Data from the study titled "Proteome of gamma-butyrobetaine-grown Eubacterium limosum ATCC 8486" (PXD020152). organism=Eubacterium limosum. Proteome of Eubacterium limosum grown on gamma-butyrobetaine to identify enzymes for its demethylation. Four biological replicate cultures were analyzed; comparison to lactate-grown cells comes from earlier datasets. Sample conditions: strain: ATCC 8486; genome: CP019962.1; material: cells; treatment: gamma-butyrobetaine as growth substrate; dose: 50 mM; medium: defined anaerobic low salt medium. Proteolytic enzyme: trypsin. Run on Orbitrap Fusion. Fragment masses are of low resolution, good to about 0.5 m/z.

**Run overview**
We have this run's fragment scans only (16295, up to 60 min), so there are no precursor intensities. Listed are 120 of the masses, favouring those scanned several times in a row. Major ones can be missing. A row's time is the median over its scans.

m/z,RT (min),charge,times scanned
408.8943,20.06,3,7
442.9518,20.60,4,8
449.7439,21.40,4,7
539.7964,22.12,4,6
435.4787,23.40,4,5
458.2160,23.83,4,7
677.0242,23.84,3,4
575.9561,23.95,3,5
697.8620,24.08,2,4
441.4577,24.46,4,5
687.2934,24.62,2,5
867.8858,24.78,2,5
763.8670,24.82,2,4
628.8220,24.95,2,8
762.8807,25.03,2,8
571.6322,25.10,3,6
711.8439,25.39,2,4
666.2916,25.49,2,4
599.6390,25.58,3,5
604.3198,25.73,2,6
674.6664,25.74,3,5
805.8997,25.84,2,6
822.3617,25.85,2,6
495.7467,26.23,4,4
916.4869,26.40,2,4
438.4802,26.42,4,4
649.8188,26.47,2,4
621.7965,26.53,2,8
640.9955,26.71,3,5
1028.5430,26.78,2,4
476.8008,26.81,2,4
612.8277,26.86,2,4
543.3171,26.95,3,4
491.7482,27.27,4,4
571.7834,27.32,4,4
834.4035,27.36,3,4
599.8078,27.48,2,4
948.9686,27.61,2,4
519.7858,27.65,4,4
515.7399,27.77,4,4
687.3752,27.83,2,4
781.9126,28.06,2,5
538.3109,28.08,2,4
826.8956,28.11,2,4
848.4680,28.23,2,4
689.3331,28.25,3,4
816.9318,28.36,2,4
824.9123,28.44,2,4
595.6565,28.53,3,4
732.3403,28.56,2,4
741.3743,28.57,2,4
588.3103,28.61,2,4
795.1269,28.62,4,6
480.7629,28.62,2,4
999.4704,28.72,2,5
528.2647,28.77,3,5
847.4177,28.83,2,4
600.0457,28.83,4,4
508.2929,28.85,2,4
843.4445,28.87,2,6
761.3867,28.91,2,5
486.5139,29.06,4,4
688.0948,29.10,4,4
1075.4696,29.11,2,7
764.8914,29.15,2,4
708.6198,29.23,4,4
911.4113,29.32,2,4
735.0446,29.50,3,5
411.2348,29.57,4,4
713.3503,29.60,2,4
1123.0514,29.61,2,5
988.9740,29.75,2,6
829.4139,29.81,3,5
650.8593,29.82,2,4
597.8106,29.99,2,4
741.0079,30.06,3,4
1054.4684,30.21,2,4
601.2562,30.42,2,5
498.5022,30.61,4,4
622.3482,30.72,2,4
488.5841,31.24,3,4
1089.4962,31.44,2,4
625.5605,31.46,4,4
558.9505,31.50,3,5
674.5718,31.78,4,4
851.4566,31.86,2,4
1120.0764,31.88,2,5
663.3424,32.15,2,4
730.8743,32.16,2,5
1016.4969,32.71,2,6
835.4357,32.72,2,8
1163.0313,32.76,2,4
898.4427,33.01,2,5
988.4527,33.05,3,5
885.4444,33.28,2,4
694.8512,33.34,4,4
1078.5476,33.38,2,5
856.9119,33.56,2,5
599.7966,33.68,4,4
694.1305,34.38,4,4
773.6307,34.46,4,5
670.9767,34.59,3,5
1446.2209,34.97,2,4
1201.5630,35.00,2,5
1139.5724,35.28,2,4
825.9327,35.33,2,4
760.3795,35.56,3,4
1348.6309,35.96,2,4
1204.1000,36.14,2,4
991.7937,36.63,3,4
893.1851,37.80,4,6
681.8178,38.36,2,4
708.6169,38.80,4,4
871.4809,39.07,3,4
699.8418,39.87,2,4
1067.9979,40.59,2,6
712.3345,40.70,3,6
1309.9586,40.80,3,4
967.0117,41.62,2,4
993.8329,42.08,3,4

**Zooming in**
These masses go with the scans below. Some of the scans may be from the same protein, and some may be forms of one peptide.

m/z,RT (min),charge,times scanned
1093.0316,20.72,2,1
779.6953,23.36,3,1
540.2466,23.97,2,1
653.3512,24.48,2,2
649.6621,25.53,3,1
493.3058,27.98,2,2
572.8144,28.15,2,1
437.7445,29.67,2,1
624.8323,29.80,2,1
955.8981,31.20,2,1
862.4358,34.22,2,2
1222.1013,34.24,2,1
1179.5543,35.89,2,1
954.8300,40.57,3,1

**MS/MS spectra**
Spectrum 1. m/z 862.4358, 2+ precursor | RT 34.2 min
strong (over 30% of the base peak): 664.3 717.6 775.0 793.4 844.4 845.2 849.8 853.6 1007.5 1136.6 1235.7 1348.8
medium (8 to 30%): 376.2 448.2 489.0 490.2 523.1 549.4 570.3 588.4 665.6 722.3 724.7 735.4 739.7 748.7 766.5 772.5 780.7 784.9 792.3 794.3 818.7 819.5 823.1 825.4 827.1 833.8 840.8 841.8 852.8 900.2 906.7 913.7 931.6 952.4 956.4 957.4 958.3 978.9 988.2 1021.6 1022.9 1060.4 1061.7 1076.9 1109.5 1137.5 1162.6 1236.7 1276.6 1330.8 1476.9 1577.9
Best candidate: EVFIVETLEDTAETK (confidence 0.99)
Source protein: DNA-binding transcriptional regulator (B2M23_19015, A0AAC9W4T7)
Fragment assignments:
- b3, 376.2
- y4, 448.2
- y5, 549.4
- b5-18, 570.3
- b5, 588.4
- y6, 664.3
- b6, 717.6
- y13^2+, 748.7
- y7, 793.4
- y7 isotope, 794.3
- b7, 818.7
- b7 isotope, 819.5
- precursor-18^2+, 853.6
- y8, 906.7
- b8-18, 913.7
- b8, 931.6
- y9, 1007.5
- y10, 1136.6
- y10 isotope, 1137.5
- y11, 1235.7
- y11 isotope, 1236.7
- b11, 1276.6
- y12, 1348.8
- b13, 1476.9
- b14, 1577.9

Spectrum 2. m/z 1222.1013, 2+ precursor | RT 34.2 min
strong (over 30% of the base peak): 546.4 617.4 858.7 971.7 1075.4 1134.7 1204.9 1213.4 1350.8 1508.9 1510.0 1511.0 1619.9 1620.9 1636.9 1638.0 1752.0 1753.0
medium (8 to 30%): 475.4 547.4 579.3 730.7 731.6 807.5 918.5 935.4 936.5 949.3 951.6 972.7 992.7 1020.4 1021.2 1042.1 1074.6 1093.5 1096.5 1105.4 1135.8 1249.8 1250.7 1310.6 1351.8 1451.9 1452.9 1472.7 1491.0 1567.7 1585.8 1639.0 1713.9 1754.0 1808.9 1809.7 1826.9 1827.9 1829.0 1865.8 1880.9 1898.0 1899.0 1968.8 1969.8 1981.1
Best candidate: YAQTDLDQGTTDYLQLAAASGIK (confidence 0.99)
Source protein: Acetolactate synthase (B2M23_20170, A0AAC9W527)
Fragment assignments:
- y5, 475.4
- y6, 546.4
- y6 isotope, 547.4
- b5, 579.3
- y7, 617.4
- y8, 730.7
- y8 isotope, 731.6
- b7, 807.5
- y9, 858.7
- b8-17, 918.5
- b8, 935.4
- b8 isotope, 936.5
- y10, 971.7
- y10 isotope, 972.7
- b9, 992.7
- b10, 1093.5
- y21^2+, 1105.4
- y11, 1134.7
- y11 isotope, 1135.8
- precursor-18^2+, 1213.4
- y12, 1249.8
- y13, 1350.8
- y13 isotope, 1351.8
- y14, 1451.9
- y14 isotope, 1452.9
- b13, 1472.7
- y15, 1508.9
- y15 isotope, 1510.0
- b14-18, 1567.7
- b14, 1585.8
- y16-17, 1619.9
- y16-17 isotope, 1620.9
- y16, 1636.9
- y16 isotope, 1638.0
- b15, 1713.9
- y17, 1752.0
- y17 isotope, 1753.0
- b16-18, 1808.9
- b16, 1826.9
- b16 isotope, 1827.9
- b17-17, 1880.9
- b17, 1898.0
- b17 isotope, 1899.0

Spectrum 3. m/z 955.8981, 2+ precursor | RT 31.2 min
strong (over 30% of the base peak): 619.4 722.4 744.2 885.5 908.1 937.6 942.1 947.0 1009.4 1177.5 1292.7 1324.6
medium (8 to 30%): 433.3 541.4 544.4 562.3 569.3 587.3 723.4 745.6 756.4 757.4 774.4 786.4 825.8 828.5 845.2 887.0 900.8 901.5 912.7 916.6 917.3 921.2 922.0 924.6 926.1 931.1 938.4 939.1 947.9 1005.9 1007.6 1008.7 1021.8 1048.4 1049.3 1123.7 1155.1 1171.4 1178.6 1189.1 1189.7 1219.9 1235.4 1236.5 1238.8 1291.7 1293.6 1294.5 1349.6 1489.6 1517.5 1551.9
Best candidate: ETENIFEYYC[+57.0215]EGSNR (confidence 0.99)
Source protein: Cobalamin biosynthesis protein CobT VWA domain-containing protein (B2M23_06230, A0AAC9QT49)
Fragment assignments:
- y4, 433.3
- y5, 562.3
- b5-18, 569.3
- b5, 587.3
- y6, 722.4
- y6 isotope, 723.4
- y7, 885.5
- precursor-18^2+, 947.0
- b8-17, 1009.4
- y8, 1048.4
- y8 isotope, 1049.3
- y9, 1177.5
- y9 isotope, 1178.6
- b9, 1189.7
- y10, 1324.6
- b10, 1349.6

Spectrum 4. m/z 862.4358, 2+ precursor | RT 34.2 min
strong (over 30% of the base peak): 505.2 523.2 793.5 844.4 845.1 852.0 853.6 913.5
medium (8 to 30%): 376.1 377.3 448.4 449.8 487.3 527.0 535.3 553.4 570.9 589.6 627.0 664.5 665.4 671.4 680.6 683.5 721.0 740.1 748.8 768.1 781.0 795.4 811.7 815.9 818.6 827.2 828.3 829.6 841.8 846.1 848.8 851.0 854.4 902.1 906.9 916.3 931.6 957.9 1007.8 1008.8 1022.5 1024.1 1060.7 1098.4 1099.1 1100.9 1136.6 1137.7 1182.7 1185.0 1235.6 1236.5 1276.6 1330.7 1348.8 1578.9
Same precursor as scan 1 and at about the same time. The peaks in common include scan 1's y4, y6, y7, y9, y10, y11, y12 and y13^2+.
Best candidate: EVFIVETLEDTAETK (confidence 0.99)
Source protein: DNA-binding transcriptional regulator (B2M23_19015, A0AAC9W4T7)
Fragment assignments:
- b3, 376.1
- y3, 377.3
- y4, 448.4
- y6, 664.5
- y13^2+, 748.8
- y7, 793.5
- b7, 818.6
- precursor-18^2+, 853.6
- b8-18, 913.5
- b8, 931.6
- y9, 1007.8
- y9 isotope, 1008.8
- b9, 1060.7
- y10, 1136.6
- y10 isotope, 1137.7
- y11, 1235.6
- y11 isotope, 1236.5
- b11, 1276.6
- y12, 1348.8

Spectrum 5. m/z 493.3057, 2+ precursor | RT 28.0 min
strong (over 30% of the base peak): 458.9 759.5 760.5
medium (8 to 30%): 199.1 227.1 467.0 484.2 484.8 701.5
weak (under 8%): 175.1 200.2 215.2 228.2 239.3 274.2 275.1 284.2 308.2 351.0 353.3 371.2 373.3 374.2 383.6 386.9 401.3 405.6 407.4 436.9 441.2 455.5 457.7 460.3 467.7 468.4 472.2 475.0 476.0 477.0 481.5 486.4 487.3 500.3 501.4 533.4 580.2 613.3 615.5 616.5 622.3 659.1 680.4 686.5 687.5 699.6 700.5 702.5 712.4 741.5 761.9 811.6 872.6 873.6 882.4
Best candidate: LLGSEIVVR (confidence 0.99)
Source protein: Acetolactate synthase (B2M23_20170, A0AAC9W527)
Fragment assignments:
- y1, 175.1
- a2, 199.1
- b2, 227.1
- y2, 274.2
- b3, 284.2
- y5^2+, 308.2
- b4, 371.2
- y3, 373.3
- y8^2+, 436.9
- precursor-18^2+, 484.2
- y4, 486.4
- y4 isotope, 487.3
- b5, 500.3
- b6, 613.3
- y5, 615.5
- y5 isotope, 616.5
- y7, 759.5
- y7 isotope, 760.5
- b8, 811.6

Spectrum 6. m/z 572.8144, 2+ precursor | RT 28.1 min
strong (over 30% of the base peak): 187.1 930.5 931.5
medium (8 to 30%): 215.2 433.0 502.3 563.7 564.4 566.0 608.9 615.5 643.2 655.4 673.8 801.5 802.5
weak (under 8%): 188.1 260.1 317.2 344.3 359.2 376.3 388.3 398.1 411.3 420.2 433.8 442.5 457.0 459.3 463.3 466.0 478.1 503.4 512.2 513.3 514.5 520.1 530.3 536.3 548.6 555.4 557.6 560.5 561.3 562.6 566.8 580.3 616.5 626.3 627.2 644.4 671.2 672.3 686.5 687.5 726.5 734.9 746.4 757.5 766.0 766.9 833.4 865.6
Best candidate: TIEDAINAGLK (confidence 0.99)
Source protein: RNA-binding protein KhpB (khpB, A0A0U2MJF5)
Fragment assignments:
- a2, 187.1
- b2, 215.2
- y3, 317.2
- b3, 344.3
- y4, 388.3
- b4, 459.3
- y5, 502.3
- y5 isotope, 503.4
- b5-18, 512.2
- b5, 530.3
- precursor-18^2+, 563.7
- y6, 615.5
- y6 isotope, 616.5
- y7, 686.5
- y7 isotope, 687.5
- b7, 757.5
- y8, 801.5
- y8 isotope, 802.5
- y9, 930.5
- y9 isotope, 931.5

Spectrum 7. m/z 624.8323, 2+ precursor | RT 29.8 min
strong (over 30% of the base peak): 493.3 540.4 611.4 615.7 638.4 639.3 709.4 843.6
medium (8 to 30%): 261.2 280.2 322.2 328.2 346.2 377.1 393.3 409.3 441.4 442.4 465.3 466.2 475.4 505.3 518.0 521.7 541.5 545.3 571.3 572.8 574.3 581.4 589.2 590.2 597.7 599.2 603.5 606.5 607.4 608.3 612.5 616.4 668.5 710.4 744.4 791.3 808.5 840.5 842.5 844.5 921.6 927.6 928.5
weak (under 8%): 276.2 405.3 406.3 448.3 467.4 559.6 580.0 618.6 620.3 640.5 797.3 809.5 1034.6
Best candidate: DVILVAGDGSFR (confidence 0.99)
Source protein: Acetolactate synthase (B2M23_20170, A0AAC9W527)
Fragment assignments:
- y2, 322.2
- b3, 328.2
- y3, 409.3
- b4, 441.4
- b4 isotope, 442.4
- y4-18, 448.3
- y4, 466.2
- y4 isotope, 467.4
- y10^2+, 518.0
- b5, 540.4
- b5 isotope, 541.5
- y5, 581.4
- b6, 611.4
- b6 isotope, 612.5
- precursor-18^2+, 615.7
- y6-18, 620.3
- y6, 638.4
- y6 isotope, 639.3
- b7, 668.5
- y7, 709.4
- y7 isotope, 710.4
- y8, 808.5
- y8 isotope, 809.5
- b9, 840.5
- y9, 921.6
- b10, 927.6
- b10 isotope, 928.5
- y10, 1034.6

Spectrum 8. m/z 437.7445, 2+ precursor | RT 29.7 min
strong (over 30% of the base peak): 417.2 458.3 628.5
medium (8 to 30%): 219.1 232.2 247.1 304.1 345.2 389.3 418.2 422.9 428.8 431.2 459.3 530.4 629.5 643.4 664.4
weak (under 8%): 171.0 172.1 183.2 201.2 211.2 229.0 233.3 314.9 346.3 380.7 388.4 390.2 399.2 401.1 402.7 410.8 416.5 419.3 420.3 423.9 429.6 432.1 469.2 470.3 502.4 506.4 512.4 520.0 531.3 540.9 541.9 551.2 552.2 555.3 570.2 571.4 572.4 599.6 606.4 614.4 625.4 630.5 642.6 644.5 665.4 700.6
Best candidate: DMGILIGR (confidence 0.99)
Source protein: RNA-binding protein KhpB (khpB, A0A0U2MJF5)
Fragment assignments:
- a2, 219.1
- y2, 232.2
- b2, 247.1
- b3, 304.1
- y3, 345.2
- b4-18, 399.2
- b4, 417.2
- b4 isotope, 418.2
- precursor-18^2+, 428.8
- y4, 458.3
- y4 isotope, 459.3
- b5-18, 512.4
- b5, 530.4
- b5 isotope, 531.3
- y5, 571.4
- y5 isotope, 572.4
- y6, 628.5
- y6 isotope, 629.5
- b6, 643.4
- b6 isotope, 644.5

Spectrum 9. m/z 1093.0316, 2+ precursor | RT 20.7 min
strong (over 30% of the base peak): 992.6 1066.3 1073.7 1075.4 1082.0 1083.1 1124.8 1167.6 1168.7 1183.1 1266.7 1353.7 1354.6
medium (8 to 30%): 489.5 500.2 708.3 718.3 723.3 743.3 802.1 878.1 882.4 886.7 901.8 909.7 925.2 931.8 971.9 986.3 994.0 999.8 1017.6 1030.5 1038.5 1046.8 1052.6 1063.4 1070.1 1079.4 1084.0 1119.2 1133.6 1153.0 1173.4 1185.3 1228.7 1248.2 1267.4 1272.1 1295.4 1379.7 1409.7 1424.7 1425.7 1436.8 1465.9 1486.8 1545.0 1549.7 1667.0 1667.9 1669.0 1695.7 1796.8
Best candidate: unknown

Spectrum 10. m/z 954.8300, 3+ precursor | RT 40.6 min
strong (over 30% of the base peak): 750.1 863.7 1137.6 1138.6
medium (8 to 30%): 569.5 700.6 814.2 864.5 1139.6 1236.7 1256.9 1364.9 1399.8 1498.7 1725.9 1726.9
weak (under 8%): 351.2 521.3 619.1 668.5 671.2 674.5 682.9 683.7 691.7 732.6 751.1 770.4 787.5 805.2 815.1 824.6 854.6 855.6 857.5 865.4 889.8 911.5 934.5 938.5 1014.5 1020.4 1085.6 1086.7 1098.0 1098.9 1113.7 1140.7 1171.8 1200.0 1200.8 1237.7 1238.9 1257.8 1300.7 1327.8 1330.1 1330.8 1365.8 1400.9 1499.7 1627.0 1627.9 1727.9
Best candidate: ELGVTLDEVETNVVQVPESGVFGIFGK (confidence 0.90)
Source protein: RNA-binding protein KhpB (khpB, A0A0U2MJF5)
Fragment assignments:
- y3, 351.2
- y5, 521.3
- y11^2+, 569.5
- y6, 668.5
- y13^2+, 682.9
- b13^2+, 700.6
- y14^2+, 732.6
- b14^2+, 750.1
- b15^2+, 814.2
- y8, 824.6
- b16-18^2+, 854.6
- b8, 857.5
- b16^2+, 863.7
- y9, 911.5
- b9-18, 938.5
- b10, 1085.6
- b21^2+, 1098.0
- y11, 1137.6
- y11 isotope, 1138.6
- b22^2+, 1171.8
- y12, 1236.7
- y12 isotope, 1237.7
- b24^2+, 1256.9
- b12, 1300.7
- b25^2+, 1330.1
- y13, 1364.9
- y13 isotope, 1365.8
- b13, 1399.8
- b13 isotope, 1400.9
- b14, 1498.7
- b14 isotope, 1499.7
- b15, 1627.0
- b15 isotope, 1627.9
- b16, 1725.9
- b16 isotope, 1726.9

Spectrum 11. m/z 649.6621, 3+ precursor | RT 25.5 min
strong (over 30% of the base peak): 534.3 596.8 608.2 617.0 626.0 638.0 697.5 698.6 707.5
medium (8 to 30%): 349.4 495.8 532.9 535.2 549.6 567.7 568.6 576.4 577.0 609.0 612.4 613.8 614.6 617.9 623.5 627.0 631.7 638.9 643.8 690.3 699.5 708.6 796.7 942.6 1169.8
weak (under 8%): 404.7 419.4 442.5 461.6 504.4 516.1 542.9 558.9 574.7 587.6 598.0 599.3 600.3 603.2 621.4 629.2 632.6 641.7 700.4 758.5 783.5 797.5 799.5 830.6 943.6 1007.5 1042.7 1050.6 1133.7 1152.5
Best candidate: LVAHVNNDGSGSVYPVYR (confidence 0.90)
Source protein: Siphovirus-type tail component C-terminal domain-containing protein (B2M23_11385, A0AAC9QUV5)
Fragment assignments:
- y5^2+, 349.4
- y3-18, 419.4
- y7^2+, 442.5
- b10^2+, 504.4
- b11^2+, 532.9
- y4, 534.3
- y4 isotope, 535.2
- y10^2+, 542.9
- b12^2+, 576.4
- y17^3+, 612.4
- b13-18^2+, 617.0
- b13^2+, 626.0
- precursor-18^3+, 643.8
- y5, 697.5
- y5 isotope, 698.6
- b14^2+, 707.5
- y6 or b16-18^2+, 796.7
- b10, 1007.5
- b12-18, 1133.7

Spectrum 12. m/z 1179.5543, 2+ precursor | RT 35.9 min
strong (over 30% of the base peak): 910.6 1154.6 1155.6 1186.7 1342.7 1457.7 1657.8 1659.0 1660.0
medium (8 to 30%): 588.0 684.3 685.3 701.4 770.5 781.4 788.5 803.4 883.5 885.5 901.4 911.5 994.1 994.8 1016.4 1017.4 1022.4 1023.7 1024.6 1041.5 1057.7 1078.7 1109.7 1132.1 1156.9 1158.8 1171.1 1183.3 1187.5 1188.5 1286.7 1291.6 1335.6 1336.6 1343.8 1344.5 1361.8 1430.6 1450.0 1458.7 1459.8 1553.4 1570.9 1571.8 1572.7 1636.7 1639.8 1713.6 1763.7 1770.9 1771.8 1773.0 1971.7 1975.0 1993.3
Best candidate: NASDEAISLDGVYIEDAVEGYK (confidence 0.90)
Source protein: Siphovirus-type tail component C-terminal domain-containing protein (B2M23_11385, A0AAC9QUV5)
Fragment assignments:
- b7-17, 684.3
- b7, 701.4
- b8-18, 770.5
- y7, 781.4
- b8, 788.5
- b9-18, 883.5
- b9, 901.4
- y8, 910.6
- b10, 1016.4
- b10 isotope, 1017.4
- y9, 1023.7
- b12-18, 1154.6
- b12-17, 1155.6
- y10, 1186.7
- y10 isotope, 1187.5
- b13, 1335.6
- y12, 1342.7
- y12 isotope, 1343.8
- y13, 1457.7
- y13 isotope, 1458.7
- y14, 1570.9
- y14 isotope, 1571.8
- y15-18, 1639.8
- y15, 1657.8
- y15 isotope, 1659.0
- b17, 1763.7
- y16, 1770.9
- b19-17, 1975.0

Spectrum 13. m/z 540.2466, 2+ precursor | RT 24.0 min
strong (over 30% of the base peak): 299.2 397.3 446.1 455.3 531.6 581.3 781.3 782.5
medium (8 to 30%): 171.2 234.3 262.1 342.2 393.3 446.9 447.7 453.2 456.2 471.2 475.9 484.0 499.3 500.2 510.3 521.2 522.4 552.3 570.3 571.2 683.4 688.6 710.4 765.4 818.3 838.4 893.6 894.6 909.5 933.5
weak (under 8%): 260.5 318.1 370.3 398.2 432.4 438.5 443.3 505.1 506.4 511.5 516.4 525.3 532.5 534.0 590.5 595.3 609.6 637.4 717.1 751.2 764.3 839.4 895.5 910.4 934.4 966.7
Best candidate: GLQAEGMMDK (confidence 0.99)
Source protein: CsbD family protein (B2M23_17075, A0AAC9QWM1)
Fragment assignments:
- b2, 171.2
- y2, 262.1
- b3, 299.2
- a4, 342.2
- b4, 370.3
- y3, 393.3
- y8^2+, 455.3
- b5, 499.3
- b5 isotope, 500.2
- precursor-18^2+, 531.6
- y5, 581.3
- y6, 710.4
- y7-17, 764.3
- y7, 781.3
- y7 isotope, 782.5
- b8, 818.3
- y8, 909.5
- y8 isotope, 910.4
- b9, 933.5
- b9 isotope, 934.4

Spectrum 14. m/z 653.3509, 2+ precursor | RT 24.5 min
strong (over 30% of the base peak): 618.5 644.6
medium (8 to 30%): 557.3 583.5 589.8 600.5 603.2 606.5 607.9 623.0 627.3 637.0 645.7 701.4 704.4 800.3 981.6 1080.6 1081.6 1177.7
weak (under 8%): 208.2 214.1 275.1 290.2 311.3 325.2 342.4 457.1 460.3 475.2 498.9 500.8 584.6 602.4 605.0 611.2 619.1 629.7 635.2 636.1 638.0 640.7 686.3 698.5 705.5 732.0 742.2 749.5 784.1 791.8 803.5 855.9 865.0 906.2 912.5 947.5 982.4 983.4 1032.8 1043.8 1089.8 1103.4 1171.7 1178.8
Best candidate: KPVNYFPTPSR (confidence 0.99)
Source protein: Acetolactate synthase (B2M23_20170, A0AAC9W527)
Fragment assignments:
- b2-18, 208.2
- b3, 325.2
- y4, 460.3
- y5, 557.3
- y10^2+, 589.8
- b5, 602.4
- precursor-18^2+, 644.6
- y6-18, 686.3
- y6, 704.4
- y6 isotope, 705.5
- b6, 749.5
- b8, 947.5
- y8, 981.6
- y8 isotope, 982.4
- y9, 1080.6
- y9 isotope, 1081.6
- y10, 1177.7
- y10 isotope, 1178.8

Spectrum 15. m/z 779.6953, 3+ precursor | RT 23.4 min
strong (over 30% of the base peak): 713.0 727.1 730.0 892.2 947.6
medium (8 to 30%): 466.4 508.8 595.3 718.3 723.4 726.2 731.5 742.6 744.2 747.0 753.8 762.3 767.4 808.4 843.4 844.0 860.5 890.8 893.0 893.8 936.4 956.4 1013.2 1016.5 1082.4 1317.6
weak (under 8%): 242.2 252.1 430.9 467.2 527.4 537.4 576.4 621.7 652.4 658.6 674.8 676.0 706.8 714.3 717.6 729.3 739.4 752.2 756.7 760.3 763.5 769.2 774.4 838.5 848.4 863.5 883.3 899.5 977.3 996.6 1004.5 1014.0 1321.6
Best candidate: IAQIEPC[+57.0215]HEQN[+0.9840]GVHAADGYAR (confidence 0.95)
Source protein: Acetolactate synthase (B2M23_20170, A0AAC9W527)
Fragment assignments:
- y8^2+, 430.9
- y4, 466.4
- y10^2+, 508.8
- a5, 527.4
- b5-18, 537.4
- y7, 723.4
- b13^2+, 739.4
- y8, 860.5
- y16^2+, 892.2
- b17^2+, 936.4
- y17-18^2+, 947.6
- y18^2+, 1013.2
- y10, 1016.5
- b20^2+, 1082.4
- b11, 1321.6

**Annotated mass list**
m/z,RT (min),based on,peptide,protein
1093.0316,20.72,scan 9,unassigned,-
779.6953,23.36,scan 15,IAQIEPC[+57.0215]HEQN[+0.9840]GVHAADGYAR,Acetolactate synthase (A0AAC9W527)
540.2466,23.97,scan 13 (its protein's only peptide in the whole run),GLQAEGMMDK,CsbD family protein (A0AAC9QWM1) (rests on one peptide)
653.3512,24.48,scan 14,KPVNYFPTPSR,Acetolactate synthase (A0AAC9W527)
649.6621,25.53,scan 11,LVAHVNNDGSGSVYPVYR,Siphovirus-type tail component C-terminal domain-containing protein (A0AAC9QUV5)
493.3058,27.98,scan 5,LLGSEIVVR,Acetolactate synthase (A0AAC9W527)
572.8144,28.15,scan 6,TIEDAINAGLK,khpB
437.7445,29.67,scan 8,DMGILIGR,khpB
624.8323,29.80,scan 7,DVILVAGDGSFR,Acetolactate synthase (A0AAC9W527)
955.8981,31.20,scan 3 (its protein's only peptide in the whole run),ETENIFEYYC[+57.0215]EGSNR,Cobalamin biosynthesis protein CobT VWA domain-containing protein (A0AAC9QT49) (rests on one peptide)
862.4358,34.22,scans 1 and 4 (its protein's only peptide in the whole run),EVFIVETLEDTAETK,DNA-binding transcriptional regulator (A0AAC9W4T7) (rests on one peptide)
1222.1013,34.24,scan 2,YAQTDLDQGTTDYLQLAAASGIK,Acetolactate synthase (A0AAC9W527)
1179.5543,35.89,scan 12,NASDEAISLDGVYIEDAVEGYK,Siphovirus-type tail component C-terminal domain-containing protein (A0AAC9QUV5)
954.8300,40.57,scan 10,ELGVTLDEVETNVVQVPESGVFGIFGK,khpB

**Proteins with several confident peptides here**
- Scans 2, 5, 7, 14 and 15: 5 peptides of Acetolactate synthase (B2M23_20170, A0AAC9W527). These scans cover residues 7-15, 47-67, 184-194, 429-440 and 481-503 of its 555 residues.
- Scans 6, 8 and 10: 3 peptides of RNA-binding protein KhpB (khpB, A0A0U2MJF5). These scans cover residues 11-48 and 99-106 of its 208 residues.
- Scans 11 and 12: 2 peptides of Siphovirus-type tail component C-terminal domain-containing protein (B2M23_11385, A0AAC9QUV5). These scans cover residues 6-27 and 154-171 of its 492 residues.